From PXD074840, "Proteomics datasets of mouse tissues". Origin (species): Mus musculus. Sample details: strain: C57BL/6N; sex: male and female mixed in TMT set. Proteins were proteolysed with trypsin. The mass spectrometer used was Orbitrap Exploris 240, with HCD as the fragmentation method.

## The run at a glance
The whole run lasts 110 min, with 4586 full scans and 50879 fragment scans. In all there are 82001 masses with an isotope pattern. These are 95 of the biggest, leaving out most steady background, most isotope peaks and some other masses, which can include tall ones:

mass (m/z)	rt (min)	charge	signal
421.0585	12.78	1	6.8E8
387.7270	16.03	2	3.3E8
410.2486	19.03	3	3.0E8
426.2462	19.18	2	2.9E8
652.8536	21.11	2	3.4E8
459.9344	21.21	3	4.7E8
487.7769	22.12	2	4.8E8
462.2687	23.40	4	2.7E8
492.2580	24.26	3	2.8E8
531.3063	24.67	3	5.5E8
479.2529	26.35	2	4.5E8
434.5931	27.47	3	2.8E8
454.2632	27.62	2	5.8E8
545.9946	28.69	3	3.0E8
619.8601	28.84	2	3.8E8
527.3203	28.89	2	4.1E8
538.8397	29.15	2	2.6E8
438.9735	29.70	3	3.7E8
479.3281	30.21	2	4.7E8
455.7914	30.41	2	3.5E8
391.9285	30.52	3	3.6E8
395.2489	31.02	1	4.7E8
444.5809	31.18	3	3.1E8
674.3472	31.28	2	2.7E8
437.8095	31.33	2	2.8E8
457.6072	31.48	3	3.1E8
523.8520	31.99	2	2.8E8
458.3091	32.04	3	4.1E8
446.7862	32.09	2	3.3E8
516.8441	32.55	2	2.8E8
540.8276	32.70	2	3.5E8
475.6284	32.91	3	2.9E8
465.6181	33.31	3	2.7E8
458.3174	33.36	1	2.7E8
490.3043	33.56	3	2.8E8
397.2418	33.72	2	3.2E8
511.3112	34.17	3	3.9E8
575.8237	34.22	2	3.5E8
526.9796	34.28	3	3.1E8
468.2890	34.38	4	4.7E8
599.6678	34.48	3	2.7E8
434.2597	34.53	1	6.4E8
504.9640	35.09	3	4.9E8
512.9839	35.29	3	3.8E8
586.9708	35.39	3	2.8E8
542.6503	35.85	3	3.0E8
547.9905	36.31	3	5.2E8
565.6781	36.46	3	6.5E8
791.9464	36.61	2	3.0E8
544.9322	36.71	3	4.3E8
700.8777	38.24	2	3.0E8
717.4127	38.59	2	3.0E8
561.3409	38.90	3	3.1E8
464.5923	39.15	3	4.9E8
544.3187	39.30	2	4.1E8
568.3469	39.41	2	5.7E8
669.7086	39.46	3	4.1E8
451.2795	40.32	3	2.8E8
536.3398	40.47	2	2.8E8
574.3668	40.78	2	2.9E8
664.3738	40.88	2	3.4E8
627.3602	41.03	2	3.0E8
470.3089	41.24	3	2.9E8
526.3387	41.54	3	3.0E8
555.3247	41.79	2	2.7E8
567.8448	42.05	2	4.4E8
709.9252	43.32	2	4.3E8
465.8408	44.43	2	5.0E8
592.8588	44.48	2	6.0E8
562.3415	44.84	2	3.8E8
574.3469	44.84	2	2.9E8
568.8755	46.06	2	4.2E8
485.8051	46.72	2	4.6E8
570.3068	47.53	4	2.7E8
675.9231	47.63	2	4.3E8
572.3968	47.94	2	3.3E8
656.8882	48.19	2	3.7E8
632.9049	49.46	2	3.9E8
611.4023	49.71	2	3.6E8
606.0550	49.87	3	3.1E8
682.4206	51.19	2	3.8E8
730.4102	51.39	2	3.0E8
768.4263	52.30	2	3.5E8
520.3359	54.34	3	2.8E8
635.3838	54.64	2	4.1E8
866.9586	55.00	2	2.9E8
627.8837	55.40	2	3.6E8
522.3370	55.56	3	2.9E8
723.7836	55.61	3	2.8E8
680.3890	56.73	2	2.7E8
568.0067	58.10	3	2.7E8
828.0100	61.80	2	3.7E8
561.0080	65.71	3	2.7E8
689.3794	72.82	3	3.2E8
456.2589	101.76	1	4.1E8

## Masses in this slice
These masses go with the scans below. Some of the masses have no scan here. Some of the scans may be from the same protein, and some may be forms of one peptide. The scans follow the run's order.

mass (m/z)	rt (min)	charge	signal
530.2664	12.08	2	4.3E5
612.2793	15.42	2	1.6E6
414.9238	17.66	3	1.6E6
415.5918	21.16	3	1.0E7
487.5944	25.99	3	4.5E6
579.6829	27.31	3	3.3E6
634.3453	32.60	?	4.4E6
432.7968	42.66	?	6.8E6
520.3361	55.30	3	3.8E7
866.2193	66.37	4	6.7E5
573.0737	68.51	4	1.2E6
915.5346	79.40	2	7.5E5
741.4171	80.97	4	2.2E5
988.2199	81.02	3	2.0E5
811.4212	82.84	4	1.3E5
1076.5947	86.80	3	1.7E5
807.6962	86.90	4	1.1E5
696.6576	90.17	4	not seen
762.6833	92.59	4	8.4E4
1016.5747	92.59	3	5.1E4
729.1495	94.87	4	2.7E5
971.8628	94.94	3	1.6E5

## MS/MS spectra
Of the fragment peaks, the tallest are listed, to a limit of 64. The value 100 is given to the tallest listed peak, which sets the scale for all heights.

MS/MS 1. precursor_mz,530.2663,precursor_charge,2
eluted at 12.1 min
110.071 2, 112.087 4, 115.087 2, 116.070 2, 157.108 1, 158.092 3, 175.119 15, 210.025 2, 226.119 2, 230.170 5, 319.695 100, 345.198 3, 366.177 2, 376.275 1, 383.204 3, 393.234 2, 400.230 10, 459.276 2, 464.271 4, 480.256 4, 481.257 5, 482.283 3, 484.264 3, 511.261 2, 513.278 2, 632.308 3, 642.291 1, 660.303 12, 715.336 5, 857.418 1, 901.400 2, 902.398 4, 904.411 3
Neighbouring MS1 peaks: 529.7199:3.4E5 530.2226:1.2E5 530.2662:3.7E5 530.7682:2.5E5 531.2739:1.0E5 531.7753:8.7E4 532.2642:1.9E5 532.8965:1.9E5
Proposed peptides: {"(tmt)-DADEPQR": "90%"}
Fragment annotation: 175.119 -> y1, 400.230 -> y3, 715.336 -> y6, 345.198 -> b1, 660.303 -> b4, 157.108 -> y1-H2O, 158.092 -> y1-NH3, 383.204 -> y3-NH3, 511.261 -> y4-H2O, 642.291 -> b4-H2O, 632.308 -> a4, 112.087 -> R-NH3 immonium, 230.170 -> cleaved tag

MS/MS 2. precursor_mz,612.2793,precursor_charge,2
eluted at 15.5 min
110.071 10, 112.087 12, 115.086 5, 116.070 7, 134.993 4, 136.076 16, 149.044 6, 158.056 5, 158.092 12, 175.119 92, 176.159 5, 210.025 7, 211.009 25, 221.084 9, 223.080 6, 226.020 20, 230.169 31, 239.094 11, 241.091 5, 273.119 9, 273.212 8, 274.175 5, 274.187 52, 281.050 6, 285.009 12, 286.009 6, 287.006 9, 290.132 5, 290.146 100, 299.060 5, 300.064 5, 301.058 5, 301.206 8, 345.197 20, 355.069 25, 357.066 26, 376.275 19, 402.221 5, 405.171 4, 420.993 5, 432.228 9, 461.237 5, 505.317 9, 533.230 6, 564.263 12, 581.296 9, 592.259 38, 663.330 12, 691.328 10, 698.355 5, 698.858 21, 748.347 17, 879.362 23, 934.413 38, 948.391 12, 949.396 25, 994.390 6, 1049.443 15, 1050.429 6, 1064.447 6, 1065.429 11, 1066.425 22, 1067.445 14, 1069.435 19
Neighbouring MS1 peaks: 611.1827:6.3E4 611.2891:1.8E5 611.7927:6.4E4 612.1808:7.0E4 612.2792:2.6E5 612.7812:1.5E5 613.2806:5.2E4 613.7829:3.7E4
Proposed peptides: {"(tmt)-DSC(cam)VGADDR": "99%"}
Fragment annotation: 175.119 -> y1, 290.146 -> y2, 405.171 -> y3, 533.230 -> y5, 879.362 -> y8, 345.197 -> b1, 432.228 -> b2, 592.259 -> b3, 691.328 -> b4, 748.347 -> b5, 934.413 -> b7, 1049.443 -> b8, 158.092 -> y1-NH3, 273.119 -> y2-NH3, 564.263 -> a3, 663.330 -> a4, 112.087 -> R-NH3 immonium, 230.169 -> cleaved tag

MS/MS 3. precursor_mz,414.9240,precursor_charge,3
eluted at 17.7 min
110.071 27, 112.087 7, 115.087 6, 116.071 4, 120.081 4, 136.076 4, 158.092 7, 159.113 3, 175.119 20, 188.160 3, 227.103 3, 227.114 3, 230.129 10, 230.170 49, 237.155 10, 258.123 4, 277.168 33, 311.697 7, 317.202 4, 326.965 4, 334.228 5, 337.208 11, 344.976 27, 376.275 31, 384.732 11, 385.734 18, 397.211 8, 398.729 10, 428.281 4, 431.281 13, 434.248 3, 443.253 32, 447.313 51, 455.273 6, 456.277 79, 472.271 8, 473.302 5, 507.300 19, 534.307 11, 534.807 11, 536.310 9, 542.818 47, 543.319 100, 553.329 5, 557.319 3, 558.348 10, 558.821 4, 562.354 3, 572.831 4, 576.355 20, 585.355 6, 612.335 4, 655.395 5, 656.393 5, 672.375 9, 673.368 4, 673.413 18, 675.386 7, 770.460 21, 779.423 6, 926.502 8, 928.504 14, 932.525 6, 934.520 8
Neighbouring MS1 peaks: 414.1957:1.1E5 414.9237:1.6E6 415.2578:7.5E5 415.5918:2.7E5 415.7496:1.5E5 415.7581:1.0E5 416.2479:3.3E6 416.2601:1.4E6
Proposed peptides: {"(tmt)-SRPPEAK(tmt)": "99%"}
Fragment annotation: 376.275 -> y1, 447.313 -> y2, 576.355 -> y3, 673.413 -> y4, 337.208 -> y4^2, 770.460 -> y5, 385.734 -> y5^2, 317.202 -> b1, 473.302 -> b2, 237.155 -> b2^2, 398.729 -> b5^2, 434.248 -> b6^2, 558.348 -> y3-H2O, 655.395 -> y4-H2O, 455.273 -> y6-NH3^2, 456.277 -> b2-NH3, 553.329 -> b3-NH3, 277.168 -> b3-NH3^2, 779.423 -> b5-NH3, 112.087 -> R-NH3 immonium, 230.170 -> cleaved tag

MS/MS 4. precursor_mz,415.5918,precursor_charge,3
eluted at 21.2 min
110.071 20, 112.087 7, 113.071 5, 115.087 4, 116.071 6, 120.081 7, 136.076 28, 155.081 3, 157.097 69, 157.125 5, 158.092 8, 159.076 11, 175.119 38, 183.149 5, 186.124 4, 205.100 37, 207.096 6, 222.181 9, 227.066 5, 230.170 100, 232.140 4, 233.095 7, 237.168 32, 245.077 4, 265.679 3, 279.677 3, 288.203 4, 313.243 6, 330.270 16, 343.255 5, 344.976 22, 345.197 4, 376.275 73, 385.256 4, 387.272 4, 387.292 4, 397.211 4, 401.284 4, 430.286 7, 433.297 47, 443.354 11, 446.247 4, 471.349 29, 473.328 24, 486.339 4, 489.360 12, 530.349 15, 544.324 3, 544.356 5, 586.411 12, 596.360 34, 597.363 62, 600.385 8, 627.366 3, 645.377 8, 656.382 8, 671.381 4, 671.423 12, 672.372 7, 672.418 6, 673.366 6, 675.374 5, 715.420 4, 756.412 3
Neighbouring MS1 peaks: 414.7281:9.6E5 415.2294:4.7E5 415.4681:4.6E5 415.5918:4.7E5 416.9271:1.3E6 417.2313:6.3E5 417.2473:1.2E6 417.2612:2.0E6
Proposed peptides: {"(tmt)-SLLGDPGK(tmt)": "95%"}
Fragment annotation: 376.275 -> y1, 433.297 -> y2, 530.349 -> y3, 265.679 -> y3^2, 645.377 -> y4, 430.286 -> b2, 600.385 -> b4, 715.420 -> b5, 627.366 -> y4-H2O, 230.170 -> cleaved tag

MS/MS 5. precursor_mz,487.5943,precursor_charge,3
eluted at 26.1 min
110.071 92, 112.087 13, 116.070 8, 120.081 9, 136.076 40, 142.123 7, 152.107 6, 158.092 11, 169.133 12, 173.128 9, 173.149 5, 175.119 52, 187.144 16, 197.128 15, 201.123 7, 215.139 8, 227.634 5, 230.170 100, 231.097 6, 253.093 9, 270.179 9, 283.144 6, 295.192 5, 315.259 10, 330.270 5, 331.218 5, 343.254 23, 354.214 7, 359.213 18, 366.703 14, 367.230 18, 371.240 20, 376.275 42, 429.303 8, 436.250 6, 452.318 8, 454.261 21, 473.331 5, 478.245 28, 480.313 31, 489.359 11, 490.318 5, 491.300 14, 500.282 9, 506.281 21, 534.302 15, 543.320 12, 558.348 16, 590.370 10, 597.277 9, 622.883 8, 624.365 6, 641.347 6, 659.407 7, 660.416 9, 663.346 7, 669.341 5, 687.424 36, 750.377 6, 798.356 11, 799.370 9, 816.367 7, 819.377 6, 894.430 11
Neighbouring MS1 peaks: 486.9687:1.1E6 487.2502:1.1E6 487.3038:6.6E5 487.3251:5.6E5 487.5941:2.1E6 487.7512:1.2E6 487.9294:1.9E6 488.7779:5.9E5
Proposed peptides: {"(tmt)-HSLGSSEYPVR": "99%"}
Fragment annotation: 175.119 -> y1, 371.240 -> y3, 534.302 -> y4, 663.346 -> y5, 750.377 -> y6, 894.430 -> y8, 367.230 -> b1, 454.261 -> b2, 227.634 -> b2^2, 624.365 -> b4, 158.092 -> y1-NH3, 354.214 -> y3-NH3, 436.250 -> b2-H2O, 110.071 -> H immonium, 112.087 -> R-NH3 immonium, 136.076 -> Y immonium, 230.170 -> cleaved tag

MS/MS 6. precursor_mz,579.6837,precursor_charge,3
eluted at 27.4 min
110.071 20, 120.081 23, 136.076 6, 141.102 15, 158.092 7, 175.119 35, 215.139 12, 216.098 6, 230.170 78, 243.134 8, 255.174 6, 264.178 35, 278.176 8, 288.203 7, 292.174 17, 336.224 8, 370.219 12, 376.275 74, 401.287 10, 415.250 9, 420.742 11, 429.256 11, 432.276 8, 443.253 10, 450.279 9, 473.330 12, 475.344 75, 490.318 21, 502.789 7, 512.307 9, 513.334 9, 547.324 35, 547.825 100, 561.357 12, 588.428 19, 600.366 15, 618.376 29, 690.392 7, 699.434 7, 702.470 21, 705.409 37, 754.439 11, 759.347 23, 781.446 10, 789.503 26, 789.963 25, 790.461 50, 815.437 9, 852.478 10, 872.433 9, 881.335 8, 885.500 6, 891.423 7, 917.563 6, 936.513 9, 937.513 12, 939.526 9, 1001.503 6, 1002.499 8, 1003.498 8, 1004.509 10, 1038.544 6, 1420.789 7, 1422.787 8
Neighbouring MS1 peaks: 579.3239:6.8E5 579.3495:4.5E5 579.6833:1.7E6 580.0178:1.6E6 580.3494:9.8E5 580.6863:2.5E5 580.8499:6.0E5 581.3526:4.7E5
Proposed peptides: {"(tmt)-SSTQEEIK(tmt)K(tmt)": "90%"}
Fragment annotation: 376.275 -> y1, 891.423 -> b6, 1004.509 -> b7, 230.170 -> cleaved tag

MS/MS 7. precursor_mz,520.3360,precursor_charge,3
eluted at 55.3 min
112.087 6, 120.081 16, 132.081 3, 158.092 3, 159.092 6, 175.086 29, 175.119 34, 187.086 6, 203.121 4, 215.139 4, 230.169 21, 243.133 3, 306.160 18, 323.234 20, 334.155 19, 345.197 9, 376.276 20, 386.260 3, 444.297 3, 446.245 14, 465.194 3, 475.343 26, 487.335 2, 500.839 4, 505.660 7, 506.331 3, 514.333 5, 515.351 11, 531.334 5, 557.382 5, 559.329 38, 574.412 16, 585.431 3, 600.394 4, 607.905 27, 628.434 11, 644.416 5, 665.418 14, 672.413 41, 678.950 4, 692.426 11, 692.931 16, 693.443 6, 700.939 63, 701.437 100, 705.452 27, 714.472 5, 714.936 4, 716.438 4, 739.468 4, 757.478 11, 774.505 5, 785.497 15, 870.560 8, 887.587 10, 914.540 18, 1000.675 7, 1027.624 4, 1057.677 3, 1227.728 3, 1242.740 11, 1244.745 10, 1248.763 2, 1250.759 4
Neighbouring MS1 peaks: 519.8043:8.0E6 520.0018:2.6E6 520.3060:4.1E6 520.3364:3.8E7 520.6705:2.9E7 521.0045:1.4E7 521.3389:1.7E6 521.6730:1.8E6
Proposed peptides: {"(tmt)-EISLLK(tmt)ELR": "45%", "(tmt)-ESILLK(tmt)ELR": "40%", "(tmt)-EISLLEK(tmt)LR": "5%"}
Two adjacent residues could be the other way round.
Fragment annotation (best match): 175.119 -> y1, 774.505 -> y4, 887.587 -> y5, 444.297 -> y5^2, 1000.675 -> y6, 500.839 -> y6^2, 559.329 -> b3, 672.413 -> b4, 785.497 -> b5, 158.092 -> y1-NH3, 757.478 -> y4-NH3, 870.560 -> y5-NH3, 531.334 -> a3, 644.416 -> a4, 514.333 -> p-H2O^3, 600.394 -> int. LK(tmt)E, 112.087 -> R-NH3 immonium, 230.169 -> cleaved tag

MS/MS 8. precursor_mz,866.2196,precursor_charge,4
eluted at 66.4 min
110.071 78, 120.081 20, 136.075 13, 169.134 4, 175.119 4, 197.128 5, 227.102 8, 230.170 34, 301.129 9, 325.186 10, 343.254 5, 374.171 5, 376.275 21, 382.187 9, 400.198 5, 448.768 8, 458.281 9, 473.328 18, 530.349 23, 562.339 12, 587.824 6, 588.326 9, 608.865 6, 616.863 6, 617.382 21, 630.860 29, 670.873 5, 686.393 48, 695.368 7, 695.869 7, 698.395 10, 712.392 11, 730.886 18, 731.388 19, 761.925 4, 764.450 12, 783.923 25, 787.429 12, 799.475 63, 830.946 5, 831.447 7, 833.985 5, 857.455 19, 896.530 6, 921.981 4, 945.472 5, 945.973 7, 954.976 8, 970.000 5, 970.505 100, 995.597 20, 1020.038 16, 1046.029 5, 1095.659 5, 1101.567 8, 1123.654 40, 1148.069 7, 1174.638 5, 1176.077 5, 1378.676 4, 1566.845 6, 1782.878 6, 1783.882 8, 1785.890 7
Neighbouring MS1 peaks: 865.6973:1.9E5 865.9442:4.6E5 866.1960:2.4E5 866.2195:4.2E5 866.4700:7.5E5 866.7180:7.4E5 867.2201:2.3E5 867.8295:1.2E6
Proposed peptides: {"(tmt)-LDLDLPVQHYVPEFPEK(tmt)EYEGEK(tmt)": "99%"}
Fragment annotation: 376.275 -> y1, 562.339 -> y3, 670.873 -> y7^2, 1566.845 -> y9, 783.923 -> y9^2, 857.455 -> y10^2, 921.981 -> y11^2, 970.505 -> y12^2, 1020.038 -> y13^2, 1101.567 -> y14^2, 343.254 -> b1, 458.281 -> b2, 686.393 -> b4, 799.475 -> b5, 896.530 -> b6, 995.597 -> b7, 1123.654 -> b8, 630.860 -> b9^2, 712.392 -> b10^2, 761.925 -> b11^2, 1095.659 -> a8, 169.134 -> int. PV-CO, 197.128 -> int. PV, 227.102 -> int. PE, 301.129 -> int. HY, 325.186 -> int. PVQ, 374.171 -> int. PEF, 400.198 -> int. HYV, 110.071 -> H immonium, 120.081 -> F immonium, 136.075 -> Y immonium, 230.170 -> cleaved tag
Looks chimeric with: (tmt)-YRLPSNVDQSALSC(cam)SLSADGMLTFSGPK(tmt)/4 at m/z 865.69, with 473.328 -> y2, 530.349 -> y3, 617.382 -> y4, 764.450 -> y5, 1174.638 -> b8

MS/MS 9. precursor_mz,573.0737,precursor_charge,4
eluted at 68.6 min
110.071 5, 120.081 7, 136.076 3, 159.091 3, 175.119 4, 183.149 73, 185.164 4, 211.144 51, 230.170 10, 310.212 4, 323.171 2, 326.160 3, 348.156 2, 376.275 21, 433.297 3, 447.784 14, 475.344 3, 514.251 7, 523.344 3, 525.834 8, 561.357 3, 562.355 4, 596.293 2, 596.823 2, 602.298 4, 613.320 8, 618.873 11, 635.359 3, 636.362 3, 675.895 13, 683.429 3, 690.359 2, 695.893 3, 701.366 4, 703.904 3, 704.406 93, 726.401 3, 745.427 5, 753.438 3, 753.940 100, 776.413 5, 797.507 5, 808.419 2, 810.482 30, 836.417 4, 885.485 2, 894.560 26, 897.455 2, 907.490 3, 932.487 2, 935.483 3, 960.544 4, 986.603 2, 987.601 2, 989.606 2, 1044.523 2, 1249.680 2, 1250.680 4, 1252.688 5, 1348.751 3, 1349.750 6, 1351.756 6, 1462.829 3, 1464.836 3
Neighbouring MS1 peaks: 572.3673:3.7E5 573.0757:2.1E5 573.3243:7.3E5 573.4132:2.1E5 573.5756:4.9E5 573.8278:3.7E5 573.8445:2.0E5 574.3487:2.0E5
Proposed peptides: {"(tmt)-NEEVLAVLGHELGHWK(tmt)": "90%"}
Fragment annotation: 376.275 -> y1, 562.355 -> y2, 596.823 -> y8^2, 602.298 -> b3, 701.366 -> b4, 885.485 -> b6, 110.071 -> H immonium, 159.091 -> W immonium, 230.170 -> cleaved tag

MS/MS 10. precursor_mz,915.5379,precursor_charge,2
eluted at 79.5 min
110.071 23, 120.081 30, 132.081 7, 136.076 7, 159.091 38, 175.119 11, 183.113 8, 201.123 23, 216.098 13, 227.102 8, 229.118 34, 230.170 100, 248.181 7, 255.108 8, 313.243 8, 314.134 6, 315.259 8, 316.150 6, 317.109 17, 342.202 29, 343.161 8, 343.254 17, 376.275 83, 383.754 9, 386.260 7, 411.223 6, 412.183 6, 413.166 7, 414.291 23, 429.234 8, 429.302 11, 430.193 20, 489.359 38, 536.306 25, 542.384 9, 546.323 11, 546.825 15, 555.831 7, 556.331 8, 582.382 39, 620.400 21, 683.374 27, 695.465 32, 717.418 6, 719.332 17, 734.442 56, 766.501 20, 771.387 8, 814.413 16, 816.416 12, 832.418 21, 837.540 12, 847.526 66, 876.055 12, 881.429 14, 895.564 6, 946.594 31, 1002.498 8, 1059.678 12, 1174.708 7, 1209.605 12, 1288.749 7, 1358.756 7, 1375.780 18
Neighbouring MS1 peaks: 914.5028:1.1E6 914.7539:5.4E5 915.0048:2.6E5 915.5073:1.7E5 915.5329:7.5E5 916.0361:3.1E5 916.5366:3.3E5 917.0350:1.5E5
Proposed peptides: no confident match

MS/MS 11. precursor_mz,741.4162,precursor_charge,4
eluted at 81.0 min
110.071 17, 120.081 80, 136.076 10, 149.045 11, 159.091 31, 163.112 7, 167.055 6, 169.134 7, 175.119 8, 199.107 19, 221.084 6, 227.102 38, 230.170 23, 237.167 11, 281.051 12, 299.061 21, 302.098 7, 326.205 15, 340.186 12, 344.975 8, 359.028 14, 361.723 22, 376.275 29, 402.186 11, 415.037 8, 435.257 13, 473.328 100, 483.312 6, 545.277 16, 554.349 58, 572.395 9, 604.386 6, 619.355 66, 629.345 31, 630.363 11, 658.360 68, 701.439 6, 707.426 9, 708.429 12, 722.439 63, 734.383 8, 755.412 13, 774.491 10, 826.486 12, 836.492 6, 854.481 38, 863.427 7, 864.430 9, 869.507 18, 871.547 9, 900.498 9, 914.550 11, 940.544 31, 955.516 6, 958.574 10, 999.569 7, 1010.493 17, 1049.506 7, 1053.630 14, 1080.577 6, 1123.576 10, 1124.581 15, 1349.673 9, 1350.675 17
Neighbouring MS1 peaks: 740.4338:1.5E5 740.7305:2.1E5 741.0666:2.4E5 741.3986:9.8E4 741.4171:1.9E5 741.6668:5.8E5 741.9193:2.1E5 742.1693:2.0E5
Proposed peptides: {"(tmt)-GPVAPAFALWDGELLTHSGLEVPK(tmt)": "99%"}
Fragment annotation: 376.275 -> y1, 473.328 -> y2, 237.167 -> y2^2, 572.395 -> y3, 701.439 -> y4, 871.547 -> y6, 958.574 -> y7, 955.516 -> y15^2, 483.312 -> b3, 554.349 -> b4, 722.439 -> b6, 869.507 -> b7, 940.544 -> b8, 1053.630 -> b9, 302.098 -> int. DGE, 110.071 -> H immonium, 120.081 -> F immonium, 159.091 -> W immonium, 230.170 -> cleaved tag

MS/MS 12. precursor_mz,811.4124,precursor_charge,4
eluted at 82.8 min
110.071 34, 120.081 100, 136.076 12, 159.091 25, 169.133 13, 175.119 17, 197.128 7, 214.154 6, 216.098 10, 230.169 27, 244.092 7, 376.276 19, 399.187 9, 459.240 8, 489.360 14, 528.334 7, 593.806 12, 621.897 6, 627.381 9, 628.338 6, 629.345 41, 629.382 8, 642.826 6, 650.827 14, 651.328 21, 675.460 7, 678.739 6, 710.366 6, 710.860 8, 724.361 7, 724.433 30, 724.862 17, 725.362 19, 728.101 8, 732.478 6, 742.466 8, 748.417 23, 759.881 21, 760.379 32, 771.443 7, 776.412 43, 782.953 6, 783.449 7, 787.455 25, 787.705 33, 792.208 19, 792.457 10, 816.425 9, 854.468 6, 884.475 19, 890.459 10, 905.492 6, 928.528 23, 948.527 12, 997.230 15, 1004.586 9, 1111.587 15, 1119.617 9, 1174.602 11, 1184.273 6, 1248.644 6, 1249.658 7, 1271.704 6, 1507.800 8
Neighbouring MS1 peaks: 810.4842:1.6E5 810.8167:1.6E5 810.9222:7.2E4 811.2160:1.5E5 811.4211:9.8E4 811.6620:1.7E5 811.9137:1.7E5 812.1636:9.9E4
Proposed peptides: {"(tmt)-DNLGFPVSDWLFSTWHYSHPPLLER": "90%"}
Fragment annotation: 175.119 -> y1, 627.381 -> y5, 724.433 -> y6, 948.527 -> y8, 1111.587 -> y9, 1248.644 -> y10, 725.362 -> y24^4, 459.240 -> b2, 629.345 -> b4, 776.412 -> b5, 1174.602 -> b9, 759.881 -> y12-NH3^2, 748.417 -> a5, 399.187 -> int. PVSD, 110.071 -> H immonium, 120.081 -> F immonium, 136.076 -> Y immonium, 159.091 -> W immonium, 230.169 -> cleaved tag, 760.379 -> y12-NH3^2 isotope, 1249.658 -> y10 isotope

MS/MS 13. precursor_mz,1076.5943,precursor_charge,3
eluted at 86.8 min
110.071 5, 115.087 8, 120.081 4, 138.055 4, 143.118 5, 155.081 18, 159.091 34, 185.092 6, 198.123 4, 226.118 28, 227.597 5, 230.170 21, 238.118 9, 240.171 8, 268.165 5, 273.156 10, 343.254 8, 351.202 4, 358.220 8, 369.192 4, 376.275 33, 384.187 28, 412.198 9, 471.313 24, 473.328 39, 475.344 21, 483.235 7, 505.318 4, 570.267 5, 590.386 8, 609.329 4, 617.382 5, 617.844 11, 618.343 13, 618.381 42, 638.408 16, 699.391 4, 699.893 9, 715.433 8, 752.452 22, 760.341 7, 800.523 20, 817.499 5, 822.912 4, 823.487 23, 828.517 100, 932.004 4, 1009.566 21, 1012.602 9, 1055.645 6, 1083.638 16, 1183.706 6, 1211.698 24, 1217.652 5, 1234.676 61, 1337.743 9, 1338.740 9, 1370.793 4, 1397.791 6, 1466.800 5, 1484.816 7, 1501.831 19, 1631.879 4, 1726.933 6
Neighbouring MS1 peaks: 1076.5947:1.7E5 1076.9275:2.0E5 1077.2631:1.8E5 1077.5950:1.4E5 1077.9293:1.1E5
Proposed peptides: {"(tmt)-LQFPLPSAQWSLEPGIPQWANYVK(tmt)": "99%"}
Fragment annotation: 376.275 -> y1, 475.344 -> y2, 638.408 -> y3, 752.452 -> y4, 823.487 -> y5, 1009.566 -> y6, 1234.676 -> y8, 617.844 -> y8^2, 1501.831 -> y11, 343.254 -> b1, 471.313 -> b2, 618.381 -> b3, 715.433 -> b4, 828.517 -> b5, 1012.602 -> b7, 1083.638 -> b8, 1211.698 -> b9, 1484.816 -> b11, 1726.933 -> b13, 1217.652 -> y8-NH3, 609.329 -> y8-NH3^2, 1466.800 -> b11-H2O, 590.386 -> a3, 800.523 -> a5, 1055.645 -> a8, 1183.706 -> a9, 155.081 -> int. PG, 185.092 -> int. PS, 198.123 -> int. PQ-CO, 226.118 -> int. PQ, 268.165 -> int. PGI, 384.187 -> int. PSAQ, 412.198 -> int. PQW, 483.235 -> int. PQWA, 570.267 -> int. PSAQW, 760.341 -> int. PQWANY, 120.081 -> F immonium, 159.091 -> W immonium, 230.170 -> cleaved tag, 618.343 -> y8^2 isotope

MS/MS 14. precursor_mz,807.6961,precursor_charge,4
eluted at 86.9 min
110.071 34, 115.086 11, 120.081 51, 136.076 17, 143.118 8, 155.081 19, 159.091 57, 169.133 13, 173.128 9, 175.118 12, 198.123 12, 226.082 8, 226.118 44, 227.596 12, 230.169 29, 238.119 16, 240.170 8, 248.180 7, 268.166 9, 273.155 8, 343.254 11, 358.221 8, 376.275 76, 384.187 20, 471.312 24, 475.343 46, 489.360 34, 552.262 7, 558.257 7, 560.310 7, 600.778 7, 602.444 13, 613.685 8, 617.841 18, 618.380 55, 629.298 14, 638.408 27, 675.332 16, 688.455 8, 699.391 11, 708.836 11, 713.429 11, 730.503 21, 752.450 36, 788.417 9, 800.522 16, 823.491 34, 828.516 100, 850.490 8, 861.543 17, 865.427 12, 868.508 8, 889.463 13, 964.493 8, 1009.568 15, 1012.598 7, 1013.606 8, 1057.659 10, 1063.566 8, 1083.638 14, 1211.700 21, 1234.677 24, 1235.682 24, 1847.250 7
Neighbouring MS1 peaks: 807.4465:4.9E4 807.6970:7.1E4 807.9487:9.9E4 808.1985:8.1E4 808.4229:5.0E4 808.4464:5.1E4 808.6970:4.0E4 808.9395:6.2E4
The same neutral mass as scan 13, in a different charge state and at about the same time. Shared peaks include that scan's y1, y2, y3, y4, y5, y6, y8 and y8^2.
Proposed peptides: {"(tmt)-LQFPLPSAQWSLEPGIPQWANYVK(tmt)": "99%"}
Fragment annotation: 376.275 -> y1, 475.343 -> y2, 638.408 -> y3, 752.450 -> y4, 823.491 -> y5, 1009.568 -> y6, 1234.677 -> y8, 617.841 -> y8^2, 343.254 -> b1, 471.312 -> b2, 618.380 -> b3, 828.516 -> b5, 1012.598 -> b7, 1083.638 -> b8, 1211.700 -> b9, 800.522 -> a5, 155.081 -> int. PG, 198.123 -> int. PQ-CO, 226.118 -> int. PQ, 268.166 -> int. PGI, 384.187 -> int. PSAQ, 120.081 -> F immonium, 136.076 -> Y immonium, 159.091 -> W immonium, 230.169 -> cleaved tag, 1013.606 -> b7 isotope, 1235.682 -> y8 isotope

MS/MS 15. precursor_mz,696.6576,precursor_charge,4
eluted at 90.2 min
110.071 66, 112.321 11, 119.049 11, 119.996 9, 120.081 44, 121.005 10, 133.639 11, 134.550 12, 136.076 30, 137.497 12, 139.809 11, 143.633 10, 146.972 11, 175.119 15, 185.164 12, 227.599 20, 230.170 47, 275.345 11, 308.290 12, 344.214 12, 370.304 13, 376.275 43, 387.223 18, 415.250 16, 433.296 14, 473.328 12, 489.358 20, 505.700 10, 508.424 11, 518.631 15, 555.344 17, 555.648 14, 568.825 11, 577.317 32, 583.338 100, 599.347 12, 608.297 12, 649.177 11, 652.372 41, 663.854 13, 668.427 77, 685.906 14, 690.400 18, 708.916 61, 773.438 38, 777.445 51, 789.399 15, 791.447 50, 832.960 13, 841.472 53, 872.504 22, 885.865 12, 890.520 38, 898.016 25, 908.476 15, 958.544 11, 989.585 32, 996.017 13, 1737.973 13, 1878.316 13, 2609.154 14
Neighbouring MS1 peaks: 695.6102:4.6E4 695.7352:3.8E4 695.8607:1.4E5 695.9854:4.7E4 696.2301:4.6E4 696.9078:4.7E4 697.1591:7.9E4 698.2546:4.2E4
Proposed peptides: {"(tmt)-FEALTVVIQHLLSEREEALK(tmt)": "99%"}
Fragment annotation: 376.275 -> y1, 489.358 -> y2, 652.372 -> y9^2, 708.916 -> y10^2, 777.445 -> y11^2, 518.631 -> y11^3, 841.472 -> y12^2, 898.016 -> y13^2, 577.317 -> b3, 690.400 -> b4, 791.447 -> b5, 890.520 -> b6, 989.585 -> b7, 832.960 -> y12-NH3^2, 773.438 -> b5-H2O, 872.504 -> b6-H2O, 110.071 -> H immonium, 120.081 -> F immonium, 230.170 -> cleaved tag

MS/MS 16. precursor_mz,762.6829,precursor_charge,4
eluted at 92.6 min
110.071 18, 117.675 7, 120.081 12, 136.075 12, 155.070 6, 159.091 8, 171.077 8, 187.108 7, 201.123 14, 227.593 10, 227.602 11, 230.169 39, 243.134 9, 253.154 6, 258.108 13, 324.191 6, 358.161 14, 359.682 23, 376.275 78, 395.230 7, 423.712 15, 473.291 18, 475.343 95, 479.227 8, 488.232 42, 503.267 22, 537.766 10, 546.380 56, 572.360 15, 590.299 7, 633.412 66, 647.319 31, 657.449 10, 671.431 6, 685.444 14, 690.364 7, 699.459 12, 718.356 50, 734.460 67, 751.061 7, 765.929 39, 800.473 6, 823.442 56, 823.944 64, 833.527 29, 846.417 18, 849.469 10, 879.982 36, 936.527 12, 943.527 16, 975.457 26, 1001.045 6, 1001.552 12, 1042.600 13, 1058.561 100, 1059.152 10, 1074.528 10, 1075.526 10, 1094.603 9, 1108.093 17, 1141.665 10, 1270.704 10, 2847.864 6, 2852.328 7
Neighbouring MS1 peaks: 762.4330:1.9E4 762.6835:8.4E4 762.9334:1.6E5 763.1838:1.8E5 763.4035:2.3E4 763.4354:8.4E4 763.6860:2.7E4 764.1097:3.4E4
Proposed peptides: {"(tmt)-GTDSGAQEVVK(tmt)DILEDVVTSAVK(tmt)": "99%"}
Fragment annotation: 376.275 -> y1, 475.343 -> y2, 546.380 -> y3, 633.412 -> y4, 734.460 -> y5, 833.527 -> y6, 503.267 -> b3, 590.299 -> b4, 647.319 -> b5, 718.356 -> b6, 846.417 -> b7, 975.457 -> b8, 1074.528 -> b9, 765.929 -> b11^2, 823.442 -> b12^2, 879.982 -> b13^2, 936.527 -> b14^2, 1001.045 -> b15^2, 1058.561 -> b16^2, 1108.093 -> b17^2, 690.364 -> a6, 201.123 -> int. VT, 243.134 -> int. LE, 258.108 -> int. QE, 358.161 -> int. LED, 473.291 -> int. K(tmt)D, 572.360 -> int. VK(tmt)D, 671.431 -> int. VVK(tmt)D, 685.444 -> int. EVVK(tmt), 699.459 -> int. K(tmt)DIL, 230.169 -> cleaved tag, 823.944 -> b12^2 isotope, 1001.552 -> b15^2 isotope, 1075.526 -> b9 isotope

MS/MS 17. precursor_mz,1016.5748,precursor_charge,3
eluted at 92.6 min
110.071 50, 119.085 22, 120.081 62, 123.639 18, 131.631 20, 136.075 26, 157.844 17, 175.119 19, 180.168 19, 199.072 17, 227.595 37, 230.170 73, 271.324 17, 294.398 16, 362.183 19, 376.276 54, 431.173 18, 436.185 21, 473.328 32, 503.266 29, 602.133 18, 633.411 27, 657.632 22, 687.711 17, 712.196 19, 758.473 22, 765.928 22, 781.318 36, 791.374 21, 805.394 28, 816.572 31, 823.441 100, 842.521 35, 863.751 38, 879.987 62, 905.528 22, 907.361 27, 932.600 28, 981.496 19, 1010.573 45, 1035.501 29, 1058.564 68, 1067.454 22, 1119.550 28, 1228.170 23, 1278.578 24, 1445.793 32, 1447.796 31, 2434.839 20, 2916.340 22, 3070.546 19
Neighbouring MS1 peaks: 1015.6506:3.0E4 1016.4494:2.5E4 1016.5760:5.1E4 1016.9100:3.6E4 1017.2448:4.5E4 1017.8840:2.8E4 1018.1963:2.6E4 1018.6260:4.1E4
The same neutral mass as scan 16, at another charge and at about the same time. Recurring here: scan 16's b3, b11^2, b12^2, b13^2, b16^2, y1 and y4.
Proposed peptides: {"(tmt)-GTDSGAQEVVK(tmt)DILEDVVTSAVK(tmt)": "90%"}
Fragment annotation: 376.276 -> y1, 633.411 -> y4, 932.600 -> y7, 503.266 -> b3, 765.928 -> b11^2, 823.441 -> b12^2, 879.987 -> b13^2, 1058.564 -> b16^2, 1010.573 -> p-H2O^3, 230.170 -> cleaved tag

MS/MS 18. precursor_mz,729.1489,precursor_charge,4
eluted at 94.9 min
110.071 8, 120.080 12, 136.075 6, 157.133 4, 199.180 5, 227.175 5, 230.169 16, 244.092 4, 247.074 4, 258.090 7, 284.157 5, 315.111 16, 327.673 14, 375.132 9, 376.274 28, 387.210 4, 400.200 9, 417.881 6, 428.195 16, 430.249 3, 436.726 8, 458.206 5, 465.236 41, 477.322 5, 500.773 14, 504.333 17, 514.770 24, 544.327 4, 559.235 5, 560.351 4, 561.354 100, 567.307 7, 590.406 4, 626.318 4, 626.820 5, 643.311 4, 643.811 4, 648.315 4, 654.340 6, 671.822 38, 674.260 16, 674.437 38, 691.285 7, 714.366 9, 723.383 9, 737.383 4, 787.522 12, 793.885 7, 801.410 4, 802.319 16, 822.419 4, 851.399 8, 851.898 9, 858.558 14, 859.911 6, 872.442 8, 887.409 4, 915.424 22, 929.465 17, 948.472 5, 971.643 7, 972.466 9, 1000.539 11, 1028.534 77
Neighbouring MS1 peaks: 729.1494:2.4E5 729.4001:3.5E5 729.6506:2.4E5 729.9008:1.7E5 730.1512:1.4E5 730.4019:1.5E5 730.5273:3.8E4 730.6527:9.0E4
Proposed peptides: {"(tmt)-AEHSFAGVPC(cam)GIMDQLIALLGQK(tmt)": "99%"}
Fragment annotation: 376.274 -> y1, 504.333 -> y2, 561.354 -> y3, 674.437 -> y4, 787.522 -> y5, 858.558 -> y6, 971.643 -> y7, 430.249 -> b2, 567.307 -> b3, 284.157 -> b3^2, 654.340 -> b4, 327.673 -> b4^2, 801.410 -> b5, 872.442 -> b6, 436.726 -> b6^2, 929.465 -> b7, 465.236 -> b7^2, 1028.534 -> b8, 514.770 -> b8^2, 643.311 -> b10^2, 671.822 -> b11^2, 793.885 -> b13^2, 851.399 -> b14^2, 915.424 -> b15^2, 544.327 -> y3-NH3, 1000.539 -> a8, 199.180 -> int. LI-CO, 227.175 -> int. LI, 244.092 -> int. DQ, 247.074 -> int. MD, 258.090 -> int. PC(cam), 315.111 -> int. PC(cam)G, 375.132 -> int. MDQ, 428.195 -> int. PC(cam)GI, 559.235 -> int. PC(cam)GIM, 674.260 -> int. PC(cam)GIMD, 110.071 -> H immonium, 120.080 -> F immonium, 230.169 -> cleaved tag, 643.811 -> b10^2 isotope, 851.898 -> b14^2 isotope

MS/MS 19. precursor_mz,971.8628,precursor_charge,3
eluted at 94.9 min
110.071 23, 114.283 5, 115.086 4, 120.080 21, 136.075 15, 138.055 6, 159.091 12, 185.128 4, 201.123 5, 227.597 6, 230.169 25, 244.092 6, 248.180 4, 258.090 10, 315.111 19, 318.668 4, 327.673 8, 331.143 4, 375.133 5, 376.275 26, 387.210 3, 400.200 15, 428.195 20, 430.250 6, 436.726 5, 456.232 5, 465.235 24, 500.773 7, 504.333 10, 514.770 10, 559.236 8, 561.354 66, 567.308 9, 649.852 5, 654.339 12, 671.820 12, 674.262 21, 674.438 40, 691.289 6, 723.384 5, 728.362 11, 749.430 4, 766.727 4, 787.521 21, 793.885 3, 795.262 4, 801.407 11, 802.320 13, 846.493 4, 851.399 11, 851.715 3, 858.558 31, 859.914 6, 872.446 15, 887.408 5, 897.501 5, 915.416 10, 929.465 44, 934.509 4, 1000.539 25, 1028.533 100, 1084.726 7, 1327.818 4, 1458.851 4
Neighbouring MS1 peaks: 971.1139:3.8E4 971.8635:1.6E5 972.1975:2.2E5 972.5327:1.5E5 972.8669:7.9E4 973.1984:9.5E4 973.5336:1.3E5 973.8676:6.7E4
The same neutral mass as scan 18, at another charge and at about the same time. The peaks in common include scan 18's b13^2, b14^2, y1, y2, y3, y4, y5 and y6.
Proposed peptides: {"(tmt)-AEHSFAGVPC(cam)GIMDQLIALLGQK(tmt)": "99%"}
Fragment annotation: 376.275 -> y1, 504.333 -> y2, 561.354 -> y3, 674.438 -> y4, 787.521 -> y5, 858.558 -> y6, 1084.726 -> y8, 1327.818 -> y10, 1458.851 -> y11, 430.250 -> b2, 567.308 -> b3, 654.339 -> b4, 327.673 -> b4^2, 801.407 -> b5, 872.446 -> b6, 436.726 -> b6^2, 929.465 -> b7, 465.235 -> b7^2, 1028.533 -> b8, 514.770 -> b8^2, 671.820 -> b11^2, 728.362 -> b12^2, 793.885 -> b13^2, 851.399 -> b14^2, 934.509 -> y15-H2O^2, 318.668 -> b4-H2O^2, 456.232 -> b7-H2O^2, 1000.539 -> a8, 185.128 -> int. IA, 244.092 -> int. DQ, 258.090 -> int. PC(cam), 315.111 -> int. PC(cam)G, 331.143 -> int. C(cam)GI, 375.133 -> int. MDQ, 428.195 -> int. PC(cam)GI, 559.236 -> int. PC(cam)GIM, 674.262 -> int. PC(cam)GIMD, 110.071 -> H immonium, 120.080 -> F immonium, 230.169 -> cleaved tag

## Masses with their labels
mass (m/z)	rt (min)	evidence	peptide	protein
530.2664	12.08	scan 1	(tmt)-DADEPQR	Galk1
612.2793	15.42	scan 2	(tmt)-DSC(cam)VGADDR	Spryd4
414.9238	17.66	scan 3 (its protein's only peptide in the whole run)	(tmt)-SRPPEAK(tmt)	Gch1 (rests on one peptide)
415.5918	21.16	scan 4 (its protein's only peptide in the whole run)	(tmt)-SLLGDPGK(tmt)	Foxh1 (rests on one peptide)
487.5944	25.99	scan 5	(tmt)-HSLGSSEYPVR	Galk1
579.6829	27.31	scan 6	(tmt)-SSTQEEIK(tmt)K(tmt)	Cfl2
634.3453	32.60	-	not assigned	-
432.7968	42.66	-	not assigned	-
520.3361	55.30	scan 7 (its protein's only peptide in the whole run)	(tmt)-EISLLK(tmt)ELR (only a guess)	Cdk1, if the peptide is right (rests on one peptide)
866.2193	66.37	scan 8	(tmt)-LDLDLPVQHYVPEFPEK(tmt)EYEGEK(tmt)	Lactb
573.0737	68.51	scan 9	(tmt)-NEEVLAVLGHELGHWK(tmt)	Zmpste24
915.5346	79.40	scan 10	not assigned	-
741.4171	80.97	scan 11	(tmt)-GPVAPAFALWDGELLTHSGLEVPK(tmt)	Spryd4
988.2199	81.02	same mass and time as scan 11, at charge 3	(tmt)-GPVAPAFALWDGELLTHSGLEVPK(tmt)	Spryd4
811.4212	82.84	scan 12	(tmt)-DNLGFPVSDWLFSTWHYSHPPLLER	Zmpste24
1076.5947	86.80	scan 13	(tmt)-LQFPLPSAQWSLEPGIPQWANYVK(tmt)	Galk1
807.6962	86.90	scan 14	(tmt)-LQFPLPSAQWSLEPGIPQWANYVK(tmt)	Galk1
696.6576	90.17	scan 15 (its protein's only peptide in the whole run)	(tmt)-FEALTVVIQHLLSEREEALK(tmt)	Mtus1 (rests on one peptide)
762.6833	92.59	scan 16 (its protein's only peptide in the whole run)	(tmt)-GTDSGAQEVVK(tmt)DILEDVVTSAVK(tmt)	Arfgef2 (rests on one peptide)
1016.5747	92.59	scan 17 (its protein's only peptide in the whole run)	(tmt)-GTDSGAQEVVK(tmt)DILEDVVTSAVK(tmt)	Arfgef2 (rests on one peptide)
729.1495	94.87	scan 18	(tmt)-AEHSFAGVPC(cam)GIMDQLIALLGQK(tmt)	Galk1
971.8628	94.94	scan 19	(tmt)-AEHSFAGVPC(cam)GIMDQLIALLGQK(tmt)	Galk1

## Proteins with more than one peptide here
- Scans 1, 5, 13, 14, 18 and 19: 4 peptides of Galactokinase (Galk1, Q9R0N0). These scans cover residues 81-111, 173-195 and 229-239 of its 392 residues.
- Scans 2 and 11: 2 peptides of SPRY domain-containing protein 4 (Spryd4, Q91WK1). These scans cover residues 112-120 and 182-205 of its 207 residues.
- Scans 9 and 12: 2 peptides of CAAX prenyl protease 1 homolog (Zmpste24, Q80W54). These scans cover residues 326-341 and 441-465 of its 475 residues.